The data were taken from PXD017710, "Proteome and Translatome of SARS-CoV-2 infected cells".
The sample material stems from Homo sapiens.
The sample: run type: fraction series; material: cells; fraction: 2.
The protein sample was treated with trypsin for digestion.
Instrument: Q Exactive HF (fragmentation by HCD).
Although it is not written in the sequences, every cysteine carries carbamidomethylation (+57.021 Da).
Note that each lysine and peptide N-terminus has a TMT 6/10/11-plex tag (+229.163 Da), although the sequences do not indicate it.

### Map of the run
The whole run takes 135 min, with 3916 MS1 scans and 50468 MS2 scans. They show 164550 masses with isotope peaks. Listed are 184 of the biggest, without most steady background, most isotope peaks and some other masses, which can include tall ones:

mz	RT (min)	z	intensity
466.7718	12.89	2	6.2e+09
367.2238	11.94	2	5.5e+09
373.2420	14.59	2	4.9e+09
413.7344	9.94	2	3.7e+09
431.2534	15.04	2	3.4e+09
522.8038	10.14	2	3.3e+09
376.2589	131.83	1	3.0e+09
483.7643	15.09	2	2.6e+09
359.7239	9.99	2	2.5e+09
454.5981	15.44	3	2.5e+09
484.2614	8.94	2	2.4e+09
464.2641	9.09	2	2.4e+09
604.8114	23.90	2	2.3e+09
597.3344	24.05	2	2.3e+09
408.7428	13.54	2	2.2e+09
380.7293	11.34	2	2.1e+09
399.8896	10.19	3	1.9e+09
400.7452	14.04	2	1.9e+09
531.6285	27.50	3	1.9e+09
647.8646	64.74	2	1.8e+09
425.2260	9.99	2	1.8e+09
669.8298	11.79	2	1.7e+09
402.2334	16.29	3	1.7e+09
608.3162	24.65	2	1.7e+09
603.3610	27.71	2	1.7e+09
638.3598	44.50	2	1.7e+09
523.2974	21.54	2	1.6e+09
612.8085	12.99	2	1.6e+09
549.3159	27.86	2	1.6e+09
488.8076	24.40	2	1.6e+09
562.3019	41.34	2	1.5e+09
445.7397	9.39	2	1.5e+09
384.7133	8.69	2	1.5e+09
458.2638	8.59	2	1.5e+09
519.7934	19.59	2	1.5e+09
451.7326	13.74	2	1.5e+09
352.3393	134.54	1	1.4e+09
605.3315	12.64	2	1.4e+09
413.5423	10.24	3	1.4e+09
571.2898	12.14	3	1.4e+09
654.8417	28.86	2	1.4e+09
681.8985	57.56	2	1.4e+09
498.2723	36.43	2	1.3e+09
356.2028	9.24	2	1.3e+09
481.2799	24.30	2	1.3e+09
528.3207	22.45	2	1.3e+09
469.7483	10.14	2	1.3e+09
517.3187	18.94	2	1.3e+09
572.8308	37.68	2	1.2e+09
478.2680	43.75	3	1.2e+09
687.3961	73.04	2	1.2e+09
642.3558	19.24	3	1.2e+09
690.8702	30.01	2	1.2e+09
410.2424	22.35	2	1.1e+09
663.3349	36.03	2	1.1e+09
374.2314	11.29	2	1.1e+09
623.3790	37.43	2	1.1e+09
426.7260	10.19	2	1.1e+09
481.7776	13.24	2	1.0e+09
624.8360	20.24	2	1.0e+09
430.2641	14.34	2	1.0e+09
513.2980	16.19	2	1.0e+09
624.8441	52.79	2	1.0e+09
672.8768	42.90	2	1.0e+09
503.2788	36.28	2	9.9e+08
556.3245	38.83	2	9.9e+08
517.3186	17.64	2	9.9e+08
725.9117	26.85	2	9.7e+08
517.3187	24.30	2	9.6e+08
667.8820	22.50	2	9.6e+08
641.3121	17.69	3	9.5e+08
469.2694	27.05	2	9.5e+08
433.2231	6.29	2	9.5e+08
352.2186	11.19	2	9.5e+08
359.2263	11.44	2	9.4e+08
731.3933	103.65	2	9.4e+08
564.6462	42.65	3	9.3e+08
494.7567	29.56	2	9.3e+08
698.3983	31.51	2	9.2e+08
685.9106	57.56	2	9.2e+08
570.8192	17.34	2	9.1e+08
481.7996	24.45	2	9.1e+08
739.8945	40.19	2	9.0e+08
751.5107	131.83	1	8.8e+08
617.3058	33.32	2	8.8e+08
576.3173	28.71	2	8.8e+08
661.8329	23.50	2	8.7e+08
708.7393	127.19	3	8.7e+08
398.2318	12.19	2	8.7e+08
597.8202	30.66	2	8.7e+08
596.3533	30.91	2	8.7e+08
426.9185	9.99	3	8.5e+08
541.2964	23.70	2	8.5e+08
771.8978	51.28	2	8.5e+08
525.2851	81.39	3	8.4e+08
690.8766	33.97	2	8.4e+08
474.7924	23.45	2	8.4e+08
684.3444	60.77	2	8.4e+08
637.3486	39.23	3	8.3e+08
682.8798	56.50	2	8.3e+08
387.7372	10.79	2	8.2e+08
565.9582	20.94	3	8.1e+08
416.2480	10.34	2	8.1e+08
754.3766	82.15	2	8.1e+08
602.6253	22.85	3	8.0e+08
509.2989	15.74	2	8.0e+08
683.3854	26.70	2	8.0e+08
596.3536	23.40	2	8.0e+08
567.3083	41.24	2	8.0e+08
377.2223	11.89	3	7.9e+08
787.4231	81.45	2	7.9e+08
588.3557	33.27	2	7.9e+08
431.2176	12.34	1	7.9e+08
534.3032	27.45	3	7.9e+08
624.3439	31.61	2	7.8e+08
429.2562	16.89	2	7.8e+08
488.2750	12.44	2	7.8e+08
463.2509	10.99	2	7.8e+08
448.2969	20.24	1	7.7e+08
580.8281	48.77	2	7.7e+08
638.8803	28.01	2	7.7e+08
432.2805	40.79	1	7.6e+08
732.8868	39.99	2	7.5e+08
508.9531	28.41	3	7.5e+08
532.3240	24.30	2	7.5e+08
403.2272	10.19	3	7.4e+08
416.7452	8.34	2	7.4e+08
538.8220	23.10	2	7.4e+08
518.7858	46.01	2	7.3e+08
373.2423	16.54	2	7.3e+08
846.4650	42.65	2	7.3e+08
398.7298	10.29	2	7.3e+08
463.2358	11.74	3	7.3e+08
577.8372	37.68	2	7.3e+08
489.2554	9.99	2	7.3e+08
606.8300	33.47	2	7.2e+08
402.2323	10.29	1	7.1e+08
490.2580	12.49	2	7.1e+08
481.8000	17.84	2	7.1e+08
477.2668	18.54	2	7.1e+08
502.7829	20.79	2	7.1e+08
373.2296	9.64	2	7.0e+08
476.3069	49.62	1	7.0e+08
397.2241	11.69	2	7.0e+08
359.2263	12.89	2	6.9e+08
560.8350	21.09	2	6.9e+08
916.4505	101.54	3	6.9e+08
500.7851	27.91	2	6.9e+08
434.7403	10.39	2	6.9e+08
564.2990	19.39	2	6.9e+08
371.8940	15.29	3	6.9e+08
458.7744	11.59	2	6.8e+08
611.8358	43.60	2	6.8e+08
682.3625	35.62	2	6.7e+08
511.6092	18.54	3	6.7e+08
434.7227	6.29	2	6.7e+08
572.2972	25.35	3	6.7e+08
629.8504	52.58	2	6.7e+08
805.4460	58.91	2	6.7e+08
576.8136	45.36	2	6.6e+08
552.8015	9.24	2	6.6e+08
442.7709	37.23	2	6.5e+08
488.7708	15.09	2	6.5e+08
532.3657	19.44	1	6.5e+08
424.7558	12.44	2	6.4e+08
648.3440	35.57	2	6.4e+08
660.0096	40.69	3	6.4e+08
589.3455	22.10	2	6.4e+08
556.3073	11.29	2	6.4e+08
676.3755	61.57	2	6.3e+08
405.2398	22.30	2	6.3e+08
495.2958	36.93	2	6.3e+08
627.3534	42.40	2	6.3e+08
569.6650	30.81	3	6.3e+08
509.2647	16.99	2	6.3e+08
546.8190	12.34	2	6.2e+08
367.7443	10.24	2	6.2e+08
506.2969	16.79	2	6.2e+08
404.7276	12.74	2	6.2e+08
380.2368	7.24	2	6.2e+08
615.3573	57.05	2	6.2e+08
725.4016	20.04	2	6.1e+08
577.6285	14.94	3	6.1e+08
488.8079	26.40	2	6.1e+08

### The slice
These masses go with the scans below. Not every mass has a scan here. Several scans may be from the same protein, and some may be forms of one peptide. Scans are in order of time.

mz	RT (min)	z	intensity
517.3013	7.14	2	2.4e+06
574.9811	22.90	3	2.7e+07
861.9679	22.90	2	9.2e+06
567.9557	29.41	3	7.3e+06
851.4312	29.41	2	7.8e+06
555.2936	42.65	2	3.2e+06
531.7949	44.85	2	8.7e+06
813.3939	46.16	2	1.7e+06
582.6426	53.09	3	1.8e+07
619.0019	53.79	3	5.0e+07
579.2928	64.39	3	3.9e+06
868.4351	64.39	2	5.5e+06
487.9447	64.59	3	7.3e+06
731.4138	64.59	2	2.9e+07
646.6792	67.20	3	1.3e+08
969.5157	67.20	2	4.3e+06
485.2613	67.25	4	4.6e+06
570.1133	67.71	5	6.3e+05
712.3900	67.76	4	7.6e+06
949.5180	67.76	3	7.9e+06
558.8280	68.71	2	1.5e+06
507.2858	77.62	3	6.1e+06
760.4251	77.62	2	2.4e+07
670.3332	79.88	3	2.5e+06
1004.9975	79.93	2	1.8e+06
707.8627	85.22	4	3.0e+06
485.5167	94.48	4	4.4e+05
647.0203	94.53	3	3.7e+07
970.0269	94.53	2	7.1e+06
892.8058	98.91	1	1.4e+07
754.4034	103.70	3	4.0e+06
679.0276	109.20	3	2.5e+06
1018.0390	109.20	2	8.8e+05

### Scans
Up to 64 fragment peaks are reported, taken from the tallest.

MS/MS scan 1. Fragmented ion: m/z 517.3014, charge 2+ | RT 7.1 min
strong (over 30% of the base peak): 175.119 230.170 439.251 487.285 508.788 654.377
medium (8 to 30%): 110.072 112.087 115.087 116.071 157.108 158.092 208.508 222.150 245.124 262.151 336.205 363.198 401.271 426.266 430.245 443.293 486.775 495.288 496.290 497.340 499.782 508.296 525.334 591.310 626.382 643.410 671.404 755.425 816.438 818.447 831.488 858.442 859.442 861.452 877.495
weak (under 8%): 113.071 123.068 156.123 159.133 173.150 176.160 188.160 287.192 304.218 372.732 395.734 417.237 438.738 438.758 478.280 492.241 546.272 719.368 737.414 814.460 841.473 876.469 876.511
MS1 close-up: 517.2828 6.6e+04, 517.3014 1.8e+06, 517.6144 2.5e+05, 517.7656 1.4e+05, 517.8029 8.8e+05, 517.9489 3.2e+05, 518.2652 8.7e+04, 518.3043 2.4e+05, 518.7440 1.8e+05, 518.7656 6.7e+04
Best candidate: GRVETSR
Est. probability: 99%
What each peak is:
112.087,Imm-R-NH3
157.108,y1-H2O
158.092,y1-NH3
175.119,y1
230.170,whole tag
245.124,y2-NH3
262.151,y2
287.192,b1
336.205,b4²⁺
363.198,y3
426.266,b2-NH3
430.245,b6²⁺
443.293,b2
492.241,y4
508.296,p-H2O²⁺
508.788,p-NH3²⁺
525.334,b3-NH3
591.310,y5
643.410,a4
654.377,b4-NH3
671.404,b4
755.425,b5-NH3
841.473,b6-H2O

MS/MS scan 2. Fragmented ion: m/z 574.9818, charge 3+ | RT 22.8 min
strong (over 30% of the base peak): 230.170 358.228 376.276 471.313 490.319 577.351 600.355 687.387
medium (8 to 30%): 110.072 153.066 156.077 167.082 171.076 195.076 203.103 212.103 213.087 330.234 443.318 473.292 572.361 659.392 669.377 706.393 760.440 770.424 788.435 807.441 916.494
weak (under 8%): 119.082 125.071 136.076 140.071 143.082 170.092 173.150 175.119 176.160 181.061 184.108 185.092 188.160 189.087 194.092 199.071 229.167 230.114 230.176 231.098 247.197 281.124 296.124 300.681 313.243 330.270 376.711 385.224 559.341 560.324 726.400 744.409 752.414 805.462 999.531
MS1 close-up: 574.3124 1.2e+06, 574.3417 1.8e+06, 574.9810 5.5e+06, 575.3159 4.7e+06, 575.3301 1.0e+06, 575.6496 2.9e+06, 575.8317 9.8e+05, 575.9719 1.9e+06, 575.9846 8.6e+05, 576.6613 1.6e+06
Best candidate: QLESTQTESNK
Est. probability: 99%
What each peak is:
171.076,int ST-H2O
189.087,int ST
203.103,int TE-CO
212.103,int TQ-H2O
213.087,int TE-H2O
230.114,int TQ
230.170,whole tag
231.098,int TE
330.234,a1
358.228,b1
376.276,y1
443.318,a2
471.313,b2
473.292,y2-NH3
490.319,y2
559.341,y3-H2O
560.324,y3-NH3
572.361,a3
577.351,y3
600.355,b3
659.392,a4
669.377,b4-H2O
687.387,b4
706.393,y4
760.440,a5
770.424,b5-H2O
788.435,b5
807.441,y5
916.494,b6
999.531,b7-H2O

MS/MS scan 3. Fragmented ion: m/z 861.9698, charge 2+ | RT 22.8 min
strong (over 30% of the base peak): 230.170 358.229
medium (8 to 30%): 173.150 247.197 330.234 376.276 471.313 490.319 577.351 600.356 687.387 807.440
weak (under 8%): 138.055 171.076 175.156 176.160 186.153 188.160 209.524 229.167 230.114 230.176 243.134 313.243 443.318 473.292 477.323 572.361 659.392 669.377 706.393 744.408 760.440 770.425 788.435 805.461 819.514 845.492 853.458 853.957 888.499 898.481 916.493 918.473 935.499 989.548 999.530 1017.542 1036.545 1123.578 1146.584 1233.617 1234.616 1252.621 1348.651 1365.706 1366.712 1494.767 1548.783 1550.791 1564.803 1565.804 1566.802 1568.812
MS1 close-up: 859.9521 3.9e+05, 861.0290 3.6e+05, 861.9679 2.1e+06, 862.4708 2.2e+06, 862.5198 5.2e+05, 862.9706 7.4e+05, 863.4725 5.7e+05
The same neutral mass as scan 2, in a different charge state and at about the same time. Recurring here: scan 2's b4, b5, b6, y1, y2, y3, y4 and y5.
Best candidate: QLESTQTESNK
Est. probability: 99%
What each peak is:
230.114,int TQ
230.170,whole tag
243.134,int LE
330.234,a1
358.229,b1
376.276,y1
443.318,a2
471.313,b2
473.292,y2-NH3
490.319,y2
572.361,a3
577.351,y3
600.356,b3
659.392,a4
669.377,b4-H2O
687.387,b4
706.393,y4
760.440,a5
770.425,b5-H2O
788.435,b5
807.440,y5
853.458,p-NH3²⁺
853.957,p-NH3²⁺ isotope
888.499,a6
898.481,b6-H2O
916.493,b6
918.473,y6-NH3
935.499,y6
989.548,a7
999.530,b7-H2O
1017.542,b7
1036.545,y7
1123.578,y8
1146.584,b8
1233.617,b9
1234.616,y9-H2O
1252.621,y9
1365.706,y10
1366.712,y10 isotope

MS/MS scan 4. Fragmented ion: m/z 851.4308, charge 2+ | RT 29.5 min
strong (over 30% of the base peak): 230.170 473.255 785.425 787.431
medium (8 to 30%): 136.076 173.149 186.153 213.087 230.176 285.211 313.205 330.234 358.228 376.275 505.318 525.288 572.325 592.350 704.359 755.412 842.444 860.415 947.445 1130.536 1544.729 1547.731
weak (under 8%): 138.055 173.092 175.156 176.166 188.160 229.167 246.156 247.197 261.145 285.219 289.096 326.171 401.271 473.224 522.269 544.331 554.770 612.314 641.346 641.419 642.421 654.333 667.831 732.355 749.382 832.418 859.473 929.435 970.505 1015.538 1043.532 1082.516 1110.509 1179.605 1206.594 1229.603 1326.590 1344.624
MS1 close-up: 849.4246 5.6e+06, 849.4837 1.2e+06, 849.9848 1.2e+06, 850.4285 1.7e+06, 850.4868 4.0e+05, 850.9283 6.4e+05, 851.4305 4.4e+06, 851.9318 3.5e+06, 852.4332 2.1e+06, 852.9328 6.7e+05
Best candidate: QDVCQSYSEK
Est. probability: 99%
What each peak is:
136.076,Imm-Y
230.170,whole tag
330.234,a1
358.228,b1
376.275,y1
473.255,b2
505.318,y2
544.331,a3
572.325,b3
592.350,y3
704.359,a4
732.355,b4
755.412,y4
832.418,a5
842.444,y5
860.415,b5
929.435,b6-H2O
947.445,b6
970.505,y6
1082.516,a7
1110.509,b7
1130.536,y7
1229.603,y8
1326.590,b9
1344.624,y9

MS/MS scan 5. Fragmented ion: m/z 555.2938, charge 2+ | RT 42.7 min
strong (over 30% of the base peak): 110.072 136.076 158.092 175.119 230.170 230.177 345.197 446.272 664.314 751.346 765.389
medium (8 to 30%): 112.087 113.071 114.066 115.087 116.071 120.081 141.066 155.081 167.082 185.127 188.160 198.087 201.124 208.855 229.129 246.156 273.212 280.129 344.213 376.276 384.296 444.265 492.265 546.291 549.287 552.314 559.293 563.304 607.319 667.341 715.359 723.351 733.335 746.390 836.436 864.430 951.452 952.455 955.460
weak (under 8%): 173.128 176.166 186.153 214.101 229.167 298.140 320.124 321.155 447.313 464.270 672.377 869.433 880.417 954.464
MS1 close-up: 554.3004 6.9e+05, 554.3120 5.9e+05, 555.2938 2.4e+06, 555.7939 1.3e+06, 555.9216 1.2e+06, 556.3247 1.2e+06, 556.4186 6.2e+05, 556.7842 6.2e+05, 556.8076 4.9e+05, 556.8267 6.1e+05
Best candidate: DFGDSLAR
Est. probability: 99%
What each peak is:
112.087,Imm-R-NH3
120.081,Imm-F
158.092,y1-NH3
173.128,int SL-CO
175.119,y1
185.127,int LA
201.124,int SL
229.129,y2-NH3
230.170,whole tag
246.156,y2
320.124,int FGD
345.197,b1
446.272,y4
464.270,a2
492.265,b2
546.291,p-H2O²⁺
549.287,b3
664.314,b4
723.351,a5
733.335,b5-H2O
751.346,b5
765.389,y7
836.436,a6
864.430,b6

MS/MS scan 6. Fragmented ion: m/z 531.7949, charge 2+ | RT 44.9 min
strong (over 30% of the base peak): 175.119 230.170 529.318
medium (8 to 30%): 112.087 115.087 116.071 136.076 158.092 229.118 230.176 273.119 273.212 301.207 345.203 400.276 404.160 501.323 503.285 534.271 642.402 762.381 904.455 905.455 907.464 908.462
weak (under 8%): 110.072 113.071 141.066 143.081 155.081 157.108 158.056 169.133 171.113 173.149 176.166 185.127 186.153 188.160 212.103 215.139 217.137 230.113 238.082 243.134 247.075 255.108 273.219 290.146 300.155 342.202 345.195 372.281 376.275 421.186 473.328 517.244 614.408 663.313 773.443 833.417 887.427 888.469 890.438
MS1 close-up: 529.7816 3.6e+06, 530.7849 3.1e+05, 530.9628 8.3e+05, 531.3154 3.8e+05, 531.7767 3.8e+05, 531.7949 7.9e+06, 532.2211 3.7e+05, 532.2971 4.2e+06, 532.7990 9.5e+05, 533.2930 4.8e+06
Best candidate: AVELMDR
Est. probability: 99%
What each peak is:
112.087,Imm-R-NH3
157.108,y1-H2O
158.092,y1-NH3
175.119,y1
215.139,int EL-CO
229.118,int VE
230.170,whole tag
243.134,int EL
247.075,int MD
273.119,y2-NH3
273.212,a1
290.146,y2
301.207,b1
342.202,int VEL
372.281,a2
400.276,b2
404.160,y3-NH3
421.186,y3
501.323,a3
517.244,y4-NH3
529.318,b3
534.271,y4
614.408,a4
642.402,b4
663.313,y5
762.381,y6
773.443,b5
888.469,b6

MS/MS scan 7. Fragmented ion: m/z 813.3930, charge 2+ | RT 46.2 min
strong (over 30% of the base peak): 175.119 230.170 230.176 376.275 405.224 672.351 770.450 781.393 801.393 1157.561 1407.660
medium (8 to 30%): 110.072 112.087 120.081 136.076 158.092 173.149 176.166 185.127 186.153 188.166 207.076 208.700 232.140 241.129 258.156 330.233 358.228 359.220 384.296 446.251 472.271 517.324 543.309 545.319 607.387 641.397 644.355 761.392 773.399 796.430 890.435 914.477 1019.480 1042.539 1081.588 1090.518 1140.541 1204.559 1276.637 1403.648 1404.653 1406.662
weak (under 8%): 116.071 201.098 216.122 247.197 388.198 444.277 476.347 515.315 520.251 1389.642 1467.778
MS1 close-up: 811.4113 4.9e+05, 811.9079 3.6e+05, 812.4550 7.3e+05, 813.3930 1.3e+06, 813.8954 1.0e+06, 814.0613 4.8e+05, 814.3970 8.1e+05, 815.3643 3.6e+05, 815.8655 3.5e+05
Best candidate: QNAEELQDFM[+15.9949]R
Est. probability: 99%
What each peak is:
112.087,Imm-R-NH3
120.081,Imm-F
158.092,y1-NH3
175.119,y1
230.170,whole tag
258.156,y2-CH4SO
330.233,a1
358.228,b1
405.224,y3-CH4SO
444.277,a2
472.271,b2
515.315,a3
520.251,y4-CH4SO
543.309,b3
644.355,a4
672.351,b4
761.392,y6-CH4SO
773.399,a5
781.393,p-CH4SO²⁺
801.393,b5
890.435,y7-CH4SO
914.477,b6
1019.480,y8-CH4SO
1042.539,b7
1090.518,y9-CH4SO
1140.541,b8-NH3
1157.561,b8
1204.559,y10-CH4SO

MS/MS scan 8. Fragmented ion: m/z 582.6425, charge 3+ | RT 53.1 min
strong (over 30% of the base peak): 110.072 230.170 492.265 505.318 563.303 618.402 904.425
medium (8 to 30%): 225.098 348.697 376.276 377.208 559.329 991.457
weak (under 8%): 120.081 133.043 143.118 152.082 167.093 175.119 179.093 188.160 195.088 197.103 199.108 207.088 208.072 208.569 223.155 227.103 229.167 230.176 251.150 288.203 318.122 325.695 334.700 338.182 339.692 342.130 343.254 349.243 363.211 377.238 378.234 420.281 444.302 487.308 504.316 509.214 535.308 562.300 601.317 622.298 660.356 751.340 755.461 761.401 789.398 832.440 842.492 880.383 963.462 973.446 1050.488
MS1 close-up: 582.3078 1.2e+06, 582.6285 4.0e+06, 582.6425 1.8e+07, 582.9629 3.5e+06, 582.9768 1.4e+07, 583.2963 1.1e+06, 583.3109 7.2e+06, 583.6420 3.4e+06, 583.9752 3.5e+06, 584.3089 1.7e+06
Best candidate: FDAPEDSHLEK
Est. probability: 99%
What each peak is:
110.072,Imm-H
120.081,Imm-F
197.103,int SH-CO
199.108,int PE-CO
207.088,int SH-H2O
223.155,int HL-CO
225.098,int SH
227.103,int PE
230.170,whole tag
251.150,int HL
338.182,int SHL
342.130,int PED
349.243,a1
376.276,y1
377.238,b1
378.234,y4²⁺
487.308,y2-H2O
492.265,b2
505.318,y2
535.308,a3
563.303,b3
618.402,y3
660.356,b4
755.461,y4
761.401,a5
789.398,b5
842.492,y5
904.425,b6
963.462,a7
973.446,b7-H2O
991.457,b7

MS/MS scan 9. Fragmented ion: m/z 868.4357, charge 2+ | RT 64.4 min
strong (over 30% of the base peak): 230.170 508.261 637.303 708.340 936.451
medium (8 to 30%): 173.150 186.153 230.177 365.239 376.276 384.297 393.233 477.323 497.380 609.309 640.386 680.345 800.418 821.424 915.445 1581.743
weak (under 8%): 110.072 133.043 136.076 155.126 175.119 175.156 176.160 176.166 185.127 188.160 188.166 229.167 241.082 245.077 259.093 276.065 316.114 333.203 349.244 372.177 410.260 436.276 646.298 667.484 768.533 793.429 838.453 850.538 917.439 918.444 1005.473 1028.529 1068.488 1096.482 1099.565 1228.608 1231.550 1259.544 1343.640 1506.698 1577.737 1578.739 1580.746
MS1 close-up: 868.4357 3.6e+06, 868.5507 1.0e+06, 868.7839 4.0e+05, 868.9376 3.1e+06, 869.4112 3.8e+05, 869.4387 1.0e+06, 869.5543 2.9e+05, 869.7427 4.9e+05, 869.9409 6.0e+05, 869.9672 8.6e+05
Best candidate: YDEAIDCYTK
Est. probability: 99%
What each peak is:
133.043,Imm-C(cam)
136.076,Imm-Y
185.127,int AI
230.170,whole tag
245.077,int DE
276.065,int DC
316.114,int DEA
365.239,a1
376.276,y1
393.233,b1
477.323,y2
508.261,b2
609.309,a3
637.303,b3
640.386,y3
680.345,a4
708.340,b4
793.429,a5
800.418,y4
821.424,b5
915.445,y5
918.444,b6-H2O
936.451,b6
1028.529,y6
1068.488,a7
1096.482,b7
1099.565,y7
1228.608,y8
1231.550,a8
1259.544,b8
1343.640,y9

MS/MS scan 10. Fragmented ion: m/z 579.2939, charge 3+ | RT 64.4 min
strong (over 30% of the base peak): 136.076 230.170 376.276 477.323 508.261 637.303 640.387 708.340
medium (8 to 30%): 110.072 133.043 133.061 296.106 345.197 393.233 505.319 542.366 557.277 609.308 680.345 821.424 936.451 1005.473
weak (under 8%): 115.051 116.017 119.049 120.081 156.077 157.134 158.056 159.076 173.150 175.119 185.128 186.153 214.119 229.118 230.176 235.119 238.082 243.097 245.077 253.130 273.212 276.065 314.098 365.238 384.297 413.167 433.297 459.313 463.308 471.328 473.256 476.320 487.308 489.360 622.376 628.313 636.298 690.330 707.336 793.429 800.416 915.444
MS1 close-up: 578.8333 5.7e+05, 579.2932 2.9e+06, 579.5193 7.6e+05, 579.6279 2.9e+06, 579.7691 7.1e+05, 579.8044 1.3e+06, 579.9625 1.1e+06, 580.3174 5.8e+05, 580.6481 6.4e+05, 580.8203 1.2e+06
The same neutral mass as scan 9, at another charge and at about the same time. Shared peaks include scan 9's b4, b5, b6, y1, y2, y3, y4 and y5.
Best candidate: YDEAIDCYTK
Est. probability: 99%
What each peak is:
133.043,Imm-C(cam)
136.076,Imm-Y
157.134,int AI-CO
185.128,int AI
229.118,int ID
230.170,whole tag
245.077,int DE
276.065,int DC
365.238,a1
376.276,y1
393.233,b1
459.313,y2-H2O
477.323,y2
508.261,b2
609.308,a3
622.376,y3-H2O
637.303,b3
640.387,y3
680.345,a4
690.330,b4-H2O
708.340,b4
793.429,a5
800.416,y4
821.424,b5
915.444,y5
936.451,b6

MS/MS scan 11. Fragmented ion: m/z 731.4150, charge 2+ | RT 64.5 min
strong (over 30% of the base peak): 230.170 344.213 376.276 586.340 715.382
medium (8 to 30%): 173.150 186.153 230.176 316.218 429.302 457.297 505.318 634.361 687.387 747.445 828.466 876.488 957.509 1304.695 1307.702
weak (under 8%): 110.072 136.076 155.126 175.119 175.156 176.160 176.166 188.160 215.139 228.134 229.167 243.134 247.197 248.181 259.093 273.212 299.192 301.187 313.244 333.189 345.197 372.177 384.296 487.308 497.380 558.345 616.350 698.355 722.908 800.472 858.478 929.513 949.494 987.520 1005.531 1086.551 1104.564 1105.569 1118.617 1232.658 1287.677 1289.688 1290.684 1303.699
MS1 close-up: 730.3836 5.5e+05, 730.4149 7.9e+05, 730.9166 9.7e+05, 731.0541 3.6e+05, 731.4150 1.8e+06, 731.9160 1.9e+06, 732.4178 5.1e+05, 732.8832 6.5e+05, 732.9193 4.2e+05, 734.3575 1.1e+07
Best candidate: NLEELEEK
Est. probability: 99%
What each peak is:
215.139,int LE-CO
230.170,whole tag
243.134,int LE
259.093,int EE
316.218,a1
344.213,b1
372.177,int LEE
376.276,y1
429.302,a2
457.297,b2
487.308,y2-H2O
505.318,y2
558.345,a3
586.340,b3
616.350,y3-H2O
634.361,y3
687.387,a4
698.355,b4-NH3
715.382,b4
747.445,y4
800.472,a5
828.466,b5
858.478,y5-H2O
876.488,y5
929.513,a6
957.509,b6
987.520,y6-H2O
1005.531,y6
1086.551,b7
1118.617,y7

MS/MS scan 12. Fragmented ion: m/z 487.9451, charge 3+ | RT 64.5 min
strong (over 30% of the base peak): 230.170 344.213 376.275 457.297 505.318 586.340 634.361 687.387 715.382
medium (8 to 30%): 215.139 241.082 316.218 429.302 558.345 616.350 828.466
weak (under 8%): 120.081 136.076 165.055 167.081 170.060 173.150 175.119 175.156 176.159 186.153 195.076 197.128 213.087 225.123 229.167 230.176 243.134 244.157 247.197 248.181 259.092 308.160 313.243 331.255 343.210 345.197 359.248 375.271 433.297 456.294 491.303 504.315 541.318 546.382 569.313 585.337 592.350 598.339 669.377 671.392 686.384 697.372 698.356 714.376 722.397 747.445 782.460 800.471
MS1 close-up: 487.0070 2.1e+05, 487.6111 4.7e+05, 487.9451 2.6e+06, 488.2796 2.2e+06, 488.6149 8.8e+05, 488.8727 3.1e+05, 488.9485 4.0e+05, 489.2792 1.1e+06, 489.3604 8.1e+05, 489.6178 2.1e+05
The same neutral mass as scan 11, at another charge and at about the same time. Shared peaks include scan 11's b2, b3, b4, b5, y1, y2, y3 and y4.
Best candidate: NLEELEEK
Est. probability: 99%
What each peak is:
215.139,int LE-CO
225.123,int LE-H2O
230.170,whole tag
241.082,int EE-H2O
243.134,int LE
244.157,y2-H2O²⁺
259.092,int EE
316.218,a1
344.213,b1
359.248,y1-NH3
376.275,y1
429.302,a2
457.297,b2
505.318,y2
558.345,a3
569.313,b3-NH3
586.340,b3
616.350,y3-H2O
634.361,y3
687.387,a4
697.372,b4-H2O
698.356,b4-NH3
715.382,b4
747.445,y4
800.471,a5
828.466,b5

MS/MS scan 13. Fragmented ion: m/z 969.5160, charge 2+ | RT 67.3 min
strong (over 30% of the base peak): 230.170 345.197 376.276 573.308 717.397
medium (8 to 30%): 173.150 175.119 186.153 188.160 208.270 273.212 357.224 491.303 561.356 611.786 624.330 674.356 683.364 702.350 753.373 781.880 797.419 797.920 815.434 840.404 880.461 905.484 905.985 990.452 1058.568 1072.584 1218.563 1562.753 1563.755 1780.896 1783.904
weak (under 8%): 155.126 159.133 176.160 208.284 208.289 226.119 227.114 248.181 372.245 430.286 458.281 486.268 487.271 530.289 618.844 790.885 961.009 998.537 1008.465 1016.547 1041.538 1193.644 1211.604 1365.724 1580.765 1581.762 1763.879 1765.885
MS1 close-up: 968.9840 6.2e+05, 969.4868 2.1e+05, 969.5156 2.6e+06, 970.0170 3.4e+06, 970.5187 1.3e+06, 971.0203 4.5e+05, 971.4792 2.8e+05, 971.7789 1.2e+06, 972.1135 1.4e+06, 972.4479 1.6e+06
Best candidate: DLDELSRYPEDK
Est. probability: 99%
What each peak is:
230.170,whole tag
345.197,b1
357.224,int LSR
376.276,y1
430.286,a2
458.281,b2
486.268,int ELSR
491.303,y2
573.308,b3
618.844,y8²⁺
674.356,y9-H2O²⁺
683.364,y9²⁺
702.350,b4
717.397,y4
781.880,b11²⁺
797.419,y11²⁺
797.920,y11²⁺ isotope
815.434,b5
880.461,y5
961.009,p-NH3²⁺
1041.538,b7-NH3
1058.568,b7
1365.724,y9
1562.753,b11
1563.755,b11 isotope

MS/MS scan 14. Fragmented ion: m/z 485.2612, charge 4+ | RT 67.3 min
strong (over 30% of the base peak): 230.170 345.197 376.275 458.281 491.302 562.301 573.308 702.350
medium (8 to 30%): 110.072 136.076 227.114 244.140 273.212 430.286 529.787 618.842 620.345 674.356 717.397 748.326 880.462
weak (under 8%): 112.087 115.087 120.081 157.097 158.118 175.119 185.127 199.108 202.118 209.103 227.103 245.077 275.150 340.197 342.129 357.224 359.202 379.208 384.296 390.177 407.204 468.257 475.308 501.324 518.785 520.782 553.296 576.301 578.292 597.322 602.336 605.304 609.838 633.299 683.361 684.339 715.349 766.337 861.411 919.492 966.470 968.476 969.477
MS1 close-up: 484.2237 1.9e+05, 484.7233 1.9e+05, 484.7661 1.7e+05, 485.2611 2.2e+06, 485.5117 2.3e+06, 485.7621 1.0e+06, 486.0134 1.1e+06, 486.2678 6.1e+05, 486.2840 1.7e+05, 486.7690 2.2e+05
Same neutral mass as scan 13, at another charge and at about the same time. Recurring here: scan 13's b3, b4, y1, y2, y4, y5, y8²⁺ and y9²⁺.
Best candidate: DLDELSRYPEDK
Est. probability: 99%
What each peak is:
112.087,Imm-R-NH3
136.076,Imm-Y
199.108,int PE-CO
227.103,int PE
230.170,whole tag
244.140,int SR
245.077,int DE
342.129,int PED
345.197,b1
357.224,int LSR
359.202,y4²⁺
376.275,y1
407.204,int SRY
430.286,a2
458.281,b2
491.302,y2
518.785,y6²⁺
520.782,b7-H2O²⁺
529.787,b7²⁺
553.296,y7-H2O²⁺
562.301,y7²⁺
573.308,b3
602.336,y3-H2O
609.838,y8-H2O²⁺
618.842,y8²⁺
620.345,y3
674.356,y9-H2O²⁺
683.361,y9²⁺
684.339,b4-H2O
702.350,b4
717.397,y4
880.462,y5

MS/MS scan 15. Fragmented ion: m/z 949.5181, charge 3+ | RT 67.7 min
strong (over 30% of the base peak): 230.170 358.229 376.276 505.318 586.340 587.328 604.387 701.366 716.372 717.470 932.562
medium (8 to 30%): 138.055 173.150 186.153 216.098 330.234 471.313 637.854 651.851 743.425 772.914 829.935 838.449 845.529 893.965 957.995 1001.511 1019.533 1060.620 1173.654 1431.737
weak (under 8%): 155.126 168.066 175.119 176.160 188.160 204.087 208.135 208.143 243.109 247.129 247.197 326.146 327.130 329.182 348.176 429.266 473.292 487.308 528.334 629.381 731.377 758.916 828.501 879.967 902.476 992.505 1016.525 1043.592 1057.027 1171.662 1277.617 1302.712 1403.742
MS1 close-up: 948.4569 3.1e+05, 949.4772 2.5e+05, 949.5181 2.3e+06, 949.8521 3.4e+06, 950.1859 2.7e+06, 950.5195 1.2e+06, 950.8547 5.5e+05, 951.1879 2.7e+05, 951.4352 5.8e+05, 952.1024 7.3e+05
Best candidate: QLDDKDEEINQQSQLVEK
Est. probability: 99%
What each peak is:
216.098,int QS
230.170,whole tag
243.109,int NQ
329.182,int SQL
330.234,a1
358.229,b1
376.276,y1
471.313,b2
473.292,int DK
487.308,y2-H2O
505.318,y2
586.340,b3
587.328,b6²⁺
604.387,y3
651.851,b7²⁺
701.366,b4
716.372,b8²⁺
717.470,y4
731.377,int KDEE
772.914,b9²⁺
828.501,y5-NH3
829.935,b10²⁺
845.529,y5
893.965,b11²⁺
932.562,y6
957.995,b12²⁺
992.505,b13-H2O²⁺
1001.511,b13²⁺
1043.592,y7-NH3
1057.027,b14-NH3²⁺
1060.620,y7
1171.662,y8-NH3
1173.654,b6
1403.742,a8
1431.737,b8

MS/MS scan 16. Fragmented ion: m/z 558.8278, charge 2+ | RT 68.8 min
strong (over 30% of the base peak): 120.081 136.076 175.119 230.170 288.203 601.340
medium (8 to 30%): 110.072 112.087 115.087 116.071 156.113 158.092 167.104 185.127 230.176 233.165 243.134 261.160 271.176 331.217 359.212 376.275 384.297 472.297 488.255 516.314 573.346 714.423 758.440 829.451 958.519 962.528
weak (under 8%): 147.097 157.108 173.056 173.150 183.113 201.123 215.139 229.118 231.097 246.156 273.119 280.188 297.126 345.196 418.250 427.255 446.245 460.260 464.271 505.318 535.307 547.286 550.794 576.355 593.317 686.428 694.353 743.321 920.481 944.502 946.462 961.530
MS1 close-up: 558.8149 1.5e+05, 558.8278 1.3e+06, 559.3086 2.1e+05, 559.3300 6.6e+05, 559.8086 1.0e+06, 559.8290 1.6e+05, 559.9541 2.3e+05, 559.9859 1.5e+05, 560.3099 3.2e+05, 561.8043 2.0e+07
Best candidate: EELLDIR
Est. probability: 98%
What each peak is:
112.087,Imm-R-NH3
157.108,y1-H2O
158.092,y1-NH3
175.119,y1
201.123,int LD-CO
215.139,int EL-CO
229.118,int LD
230.170,whole tag
243.134,int EL
271.176,y2-NH3
288.203,y2
331.217,a1
359.212,b1
460.260,a2
488.255,b2
516.314,y4
573.346,a3
601.340,b3
686.428,a4
714.423,b4
758.440,y6
829.451,b5

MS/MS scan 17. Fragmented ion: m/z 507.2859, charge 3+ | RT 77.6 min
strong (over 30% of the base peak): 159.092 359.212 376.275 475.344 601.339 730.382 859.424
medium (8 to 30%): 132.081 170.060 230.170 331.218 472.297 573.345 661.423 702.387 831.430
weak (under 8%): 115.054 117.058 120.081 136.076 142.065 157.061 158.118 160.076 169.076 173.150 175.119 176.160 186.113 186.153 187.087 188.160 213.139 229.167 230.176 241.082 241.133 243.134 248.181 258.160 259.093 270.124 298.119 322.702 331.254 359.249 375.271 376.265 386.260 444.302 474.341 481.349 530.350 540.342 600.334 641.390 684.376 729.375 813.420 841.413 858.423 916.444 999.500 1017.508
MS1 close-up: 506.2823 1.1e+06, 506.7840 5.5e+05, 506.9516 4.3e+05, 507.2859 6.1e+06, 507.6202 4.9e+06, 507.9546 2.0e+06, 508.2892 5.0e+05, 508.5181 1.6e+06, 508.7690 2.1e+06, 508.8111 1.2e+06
Best candidate: ELEEEWVK
Est. probability: 99%
What each peak is:
159.092,Imm-W
230.170,whole tag
241.082,int EE-H2O
243.134,int LE
259.093,int EE
322.702,y3-NH3²⁺
331.218,y3²⁺
359.212,b1
359.249,y1-NH3
376.275,y1
444.302,a2
472.297,b2
475.344,y2
573.345,a3
601.339,b3
661.423,y3
702.387,a4
730.382,b4
831.430,a5
841.413,b5-H2O
859.424,b5

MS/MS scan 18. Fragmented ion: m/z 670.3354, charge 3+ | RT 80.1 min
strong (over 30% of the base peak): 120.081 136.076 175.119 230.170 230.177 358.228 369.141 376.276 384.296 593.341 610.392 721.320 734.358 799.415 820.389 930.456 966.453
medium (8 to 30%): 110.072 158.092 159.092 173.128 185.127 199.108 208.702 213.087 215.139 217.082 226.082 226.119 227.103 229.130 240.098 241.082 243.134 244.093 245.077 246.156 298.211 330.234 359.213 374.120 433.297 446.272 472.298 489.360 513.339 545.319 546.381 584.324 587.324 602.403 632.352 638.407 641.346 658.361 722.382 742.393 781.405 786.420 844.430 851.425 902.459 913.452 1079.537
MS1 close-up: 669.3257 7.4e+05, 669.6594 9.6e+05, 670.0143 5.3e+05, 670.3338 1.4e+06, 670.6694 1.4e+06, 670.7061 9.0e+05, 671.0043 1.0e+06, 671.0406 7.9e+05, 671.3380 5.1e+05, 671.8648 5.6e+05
Best candidate: QPEGTGMIDEEFTVAR
Est. probability: 99%
What each peak is:
120.081,Imm-F
158.092,y1-NH3
175.119,y1
229.130,y2-NH3
230.170,whole tag
246.156,y2
330.234,a1
358.228,b1
374.120,int DEE
446.272,y4
584.324,b3
593.341,y5
641.346,b4
722.382,y6
742.393,b5
781.405,b6-H2O
799.415,b6
851.425,y7
902.459,a7
930.456,b7
966.453,y8
1079.537,y9

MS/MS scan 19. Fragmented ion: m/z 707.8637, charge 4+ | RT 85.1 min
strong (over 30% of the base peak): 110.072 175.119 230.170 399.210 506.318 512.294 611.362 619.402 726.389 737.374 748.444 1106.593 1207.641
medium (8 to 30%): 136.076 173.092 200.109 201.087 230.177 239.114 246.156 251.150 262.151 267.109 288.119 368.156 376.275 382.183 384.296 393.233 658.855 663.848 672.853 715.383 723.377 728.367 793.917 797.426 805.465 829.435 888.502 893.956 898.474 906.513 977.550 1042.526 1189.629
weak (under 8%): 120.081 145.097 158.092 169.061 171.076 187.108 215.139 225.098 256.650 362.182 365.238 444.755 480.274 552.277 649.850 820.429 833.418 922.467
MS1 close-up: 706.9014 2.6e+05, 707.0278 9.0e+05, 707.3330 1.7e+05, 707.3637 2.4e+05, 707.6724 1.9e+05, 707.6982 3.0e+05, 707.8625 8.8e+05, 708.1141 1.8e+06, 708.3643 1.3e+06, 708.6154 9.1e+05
Best candidate: YLLEGTAETHELAEGSTADVLHSR
Est. probability: 99%
What each peak is:
110.072,Imm-H
136.076,Imm-Y
145.097,int TA-CO
158.092,y1-NH3
173.092,int TA
175.119,y1
200.109,y3²⁺
201.087,int AE
225.098,int HS
230.170,whole tag
239.114,int TH
251.150,int LH
256.650,y4²⁺
262.151,y2
267.109,int HE
288.119,int EGT
365.238,a1
368.156,int ETH
382.183,y3-NH3
393.233,b1
399.210,y3
506.318,b2
512.294,y4
611.362,y5
619.402,b3
663.848,b10-H2O²⁺
672.853,b10²⁺
726.389,y6
728.367,b11-H2O²⁺
737.374,b11²⁺
748.444,b4
793.917,b12²⁺
797.426,y7
805.465,b5
820.429,b13-H2O²⁺
829.435,b13²⁺
888.502,b6-H2O
893.956,b14²⁺
898.474,y8
906.513,b6
922.467,b15²⁺
977.550,b7
1042.526,y10
1106.593,b8
1189.629,b9-H2O
1207.641,b9

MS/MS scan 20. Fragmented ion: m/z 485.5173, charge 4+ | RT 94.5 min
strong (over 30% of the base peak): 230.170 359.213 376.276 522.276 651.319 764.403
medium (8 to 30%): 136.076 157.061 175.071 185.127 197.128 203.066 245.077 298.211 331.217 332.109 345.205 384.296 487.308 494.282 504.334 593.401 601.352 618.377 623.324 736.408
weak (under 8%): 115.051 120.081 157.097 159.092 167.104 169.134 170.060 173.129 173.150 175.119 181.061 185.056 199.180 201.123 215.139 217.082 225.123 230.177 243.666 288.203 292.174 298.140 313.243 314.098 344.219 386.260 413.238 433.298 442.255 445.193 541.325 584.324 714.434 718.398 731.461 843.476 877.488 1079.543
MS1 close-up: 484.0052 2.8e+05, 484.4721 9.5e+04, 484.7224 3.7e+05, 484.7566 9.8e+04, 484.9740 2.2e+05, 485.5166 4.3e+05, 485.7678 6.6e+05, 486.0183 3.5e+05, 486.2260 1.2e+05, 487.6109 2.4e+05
Best candidate: EYELLSDELNQK
Est. probability: 99%
What each peak is:
136.076,Imm-Y
173.129,int LS-CO
175.071,int SD-CO
185.056,int SD-H2O
201.123,int LS
203.066,int SD
217.082,int DE-CO
230.170,whole tag
245.077,int DE
314.098,int SDE-H2O
331.217,a1
332.109,int SDE
359.213,b1
376.276,y1
445.193,int LSDE
487.308,y2-NH3
494.282,a2
504.334,y2
522.276,b2
601.352,y3-NH3
618.377,y3
623.324,a3
651.319,b3
714.434,y4-NH3
731.461,y4
736.408,a4
764.403,b4
843.476,y5-NH3
877.488,b5
1079.543,b7

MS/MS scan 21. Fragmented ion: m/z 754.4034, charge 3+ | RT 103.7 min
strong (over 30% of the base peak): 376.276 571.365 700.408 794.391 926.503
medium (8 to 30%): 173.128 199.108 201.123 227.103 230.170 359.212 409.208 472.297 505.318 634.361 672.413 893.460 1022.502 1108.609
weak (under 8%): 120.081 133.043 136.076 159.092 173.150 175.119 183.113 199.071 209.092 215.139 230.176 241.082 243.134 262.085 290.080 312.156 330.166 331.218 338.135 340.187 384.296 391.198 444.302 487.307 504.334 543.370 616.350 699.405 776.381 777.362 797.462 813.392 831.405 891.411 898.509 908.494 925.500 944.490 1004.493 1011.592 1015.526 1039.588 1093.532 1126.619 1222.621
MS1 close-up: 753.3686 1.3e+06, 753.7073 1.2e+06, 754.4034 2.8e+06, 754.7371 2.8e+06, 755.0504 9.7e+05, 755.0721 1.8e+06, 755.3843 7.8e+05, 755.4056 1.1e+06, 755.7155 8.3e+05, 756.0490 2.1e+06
Best candidate: EIVEPELSIEVCEEK
Est. probability: 99%
What each peak is:
133.043,Imm-C(cam)
173.128,int LS-CO
183.113,int LS-H2O
199.108,int EP-CO
201.123,int LS
209.092,int EP-H2O
215.139,int EL-CO
227.103,int EP
230.170,whole tag
243.134,int EL
262.085,int CE-CO
290.080,int CE
312.156,int ELS-H2O
330.166,int ELS
331.218,a1
340.187,int PEL
359.212,b1
376.276,y1
444.302,a2
472.297,b2
487.307,y2-H2O
505.318,y2
543.370,a3
571.365,b3
616.350,y3-H2O
634.361,y3
672.413,a4
700.408,b4
776.381,y4-H2O
777.362,y4-NH3
794.391,y4
797.462,b5
893.460,y5
898.509,a6
908.494,b6-H2O
926.503,b6
1004.493,y6-H2O
1011.592,a7
1022.502,y6
1039.588,b7
1108.609,b8-H2O
1126.619,b8
1222.621,y8

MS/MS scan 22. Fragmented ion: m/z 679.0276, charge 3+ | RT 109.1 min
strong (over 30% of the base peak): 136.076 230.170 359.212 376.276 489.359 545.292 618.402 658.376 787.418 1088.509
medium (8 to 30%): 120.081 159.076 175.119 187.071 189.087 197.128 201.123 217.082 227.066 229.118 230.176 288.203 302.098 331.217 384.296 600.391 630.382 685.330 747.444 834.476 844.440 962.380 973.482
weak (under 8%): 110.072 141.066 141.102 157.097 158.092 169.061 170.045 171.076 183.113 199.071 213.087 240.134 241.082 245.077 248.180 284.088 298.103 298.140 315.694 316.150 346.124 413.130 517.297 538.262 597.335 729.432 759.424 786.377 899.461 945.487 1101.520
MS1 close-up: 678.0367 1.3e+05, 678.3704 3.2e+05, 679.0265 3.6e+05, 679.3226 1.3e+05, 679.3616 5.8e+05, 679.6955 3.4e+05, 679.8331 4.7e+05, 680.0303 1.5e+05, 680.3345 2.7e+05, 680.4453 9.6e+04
Best candidate: EWLEGEDLSEELK
Est. probability: 99%
What each peak is:
159.076,int EG-CO
169.061,int EG-H2O
183.113,int LS-H2O
187.071,int EG
189.087,int SE-CO
199.071,int SE-H2O
201.123,int LS
217.082,int SE
227.066,int ED-H2O
229.118,int DL
230.170,whole tag
245.077,int ED
284.088,int GED-H2O
298.140,int DLS-H2O
302.098,int GED
316.150,int DLS
331.217,a1
346.124,int SEE
359.212,b1
376.276,y1
489.359,y2
517.297,a2
545.292,b2
600.391,y3-H2O
618.402,y3
630.382,a3
658.376,b3
729.432,y4-H2O
747.444,y4
759.424,a4
787.418,b4
834.476,y5
844.440,b5
945.487,a6
973.482,b6
1088.509,b7

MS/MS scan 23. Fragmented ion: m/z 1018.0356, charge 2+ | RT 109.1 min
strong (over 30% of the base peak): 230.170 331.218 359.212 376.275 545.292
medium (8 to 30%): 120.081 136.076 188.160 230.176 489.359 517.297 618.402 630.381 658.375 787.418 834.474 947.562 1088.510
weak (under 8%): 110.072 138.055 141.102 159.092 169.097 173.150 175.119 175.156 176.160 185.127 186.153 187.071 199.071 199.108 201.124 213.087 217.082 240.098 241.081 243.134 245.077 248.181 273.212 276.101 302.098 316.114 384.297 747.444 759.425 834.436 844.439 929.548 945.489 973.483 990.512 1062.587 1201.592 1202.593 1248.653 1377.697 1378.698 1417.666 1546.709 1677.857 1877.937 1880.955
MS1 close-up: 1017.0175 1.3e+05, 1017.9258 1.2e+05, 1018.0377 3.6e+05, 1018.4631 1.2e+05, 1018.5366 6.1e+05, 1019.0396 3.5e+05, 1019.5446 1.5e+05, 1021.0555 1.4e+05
The same neutral mass as scan 22, at another charge and at about the same time. The peaks in common include that scan's b5, b6, b7, y1, y2, y3, y4 and y5.
Best candidate: EWLEGEDLSEELK
Est. probability: 99%
What each peak is:
159.092,Imm-W
187.071,int EG
199.071,int SE-H2O
201.124,int LS
217.082,int SE
230.170,whole tag
243.134,int LE
245.077,int ED
302.098,int GED
316.114,int EGE
331.218,a1
359.212,b1
376.275,y1
489.359,y2
517.297,a2
545.292,b2
618.402,y3
630.381,a3
658.375,b3
747.444,y4
759.425,a4
787.418,b4
834.474,y5
844.439,b5
929.548,y6-H2O
945.489,a6
947.562,y6
973.483,b6
1062.587,y7
1088.510,b7
1201.592,b8
1202.593,b8 isotope
1248.653,y9
1377.697,y10
1417.666,b10
1546.709,b11

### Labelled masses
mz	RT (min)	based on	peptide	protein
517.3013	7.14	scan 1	GRVETSR	MATR3
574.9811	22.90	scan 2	QLESTQTESNK	KIF5B
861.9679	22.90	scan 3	QLESTQTESNK	KIF5B
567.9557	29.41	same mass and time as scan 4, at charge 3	QDVCQSYSEK	RPAP3
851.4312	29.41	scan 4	QDVCQSYSEK	RPAP3
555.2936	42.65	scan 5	DFGDSLAR	VPS13C
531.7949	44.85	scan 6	AVELMDR	CKAP5
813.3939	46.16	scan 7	QNAEELQDFM[+15.9949]R	RPAP3
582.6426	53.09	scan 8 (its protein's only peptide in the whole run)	FDAPEDSHLEK	SDHAF4 (rests on one peptide)
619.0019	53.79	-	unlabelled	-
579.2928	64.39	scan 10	YDEAIDCYTK	RPAP3
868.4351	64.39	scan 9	YDEAIDCYTK	RPAP3
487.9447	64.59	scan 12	NLEELEEK	G3BP2
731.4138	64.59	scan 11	NLEELEEK	G3BP2
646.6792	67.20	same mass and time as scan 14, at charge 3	DLDELSRYPEDK	MATR3
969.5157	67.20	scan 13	DLDELSRYPEDK	MATR3
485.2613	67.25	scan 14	DLDELSRYPEDK	MATR3
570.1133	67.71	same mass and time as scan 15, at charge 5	QLDDKDEEINQQSQLVEK	KIF5B
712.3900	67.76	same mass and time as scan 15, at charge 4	QLDDKDEEINQQSQLVEK	KIF5B
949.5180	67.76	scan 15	QLDDKDEEINQQSQLVEK	KIF5B
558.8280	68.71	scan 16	EELLDIR	CYTH3
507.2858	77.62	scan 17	ELEEEWVK	CKAP5
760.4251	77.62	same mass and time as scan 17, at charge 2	ELEEEWVK	CKAP5
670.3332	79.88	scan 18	QPEGTGMIDEEFTVAR	KIF5B
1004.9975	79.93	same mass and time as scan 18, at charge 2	QPEGTGMIDEEFTVAR	KIF5B
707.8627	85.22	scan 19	YLLEGTAETHELAEGSTADVLHSR	VPS13C
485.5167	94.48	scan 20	EYELLSDELNQK	KIF5B
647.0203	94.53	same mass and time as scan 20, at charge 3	EYELLSDELNQK	KIF5B
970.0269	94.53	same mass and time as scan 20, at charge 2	EYELLSDELNQK	KIF5B
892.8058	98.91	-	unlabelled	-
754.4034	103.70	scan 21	EIVEPELSIEVCEEK	CKAP5
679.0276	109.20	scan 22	EWLEGEDLSEELK	CKAP5
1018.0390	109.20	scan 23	EWLEGEDLSEELK	CKAP5

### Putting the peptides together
- Scans 1, 13 and 14: 2 peptides of Matrin-3 (MATR3, P43243). These scans cover residues 121-132 and 392-398 of its 847 residues.
- Scans 2, 3, 15, 18 and 20: 4 peptides of Kinesin-1 heavy chain (KIF5B, P33176). These scans cover residues 431-448, 515-526, 576-591 and 610-620 of its 963 residues.
- Scans 4, 7, 9 and 10: 3 peptides of RNA polymerase II-associated protein 3 (RPAP3, Q9H6T3). These scans cover residues 16-26, 149-158 and 516-525 of its 665 residues.
- Scans 5 and 19: 2 peptides of Intermembrane lipid transfer protein VPS13C (VPS13C, Q709C8). These scans cover residues 2682-2705 and 3512-3519 of its 3753 residues.
- Scans 6, 17, 21, 22 and 23: 4 peptides of Cytoskeleton-associated protein 5 (CKAP5, Q14008). These scans cover residues 213-220, 581-595, 626-632 and 976-988 of its 2032 residues.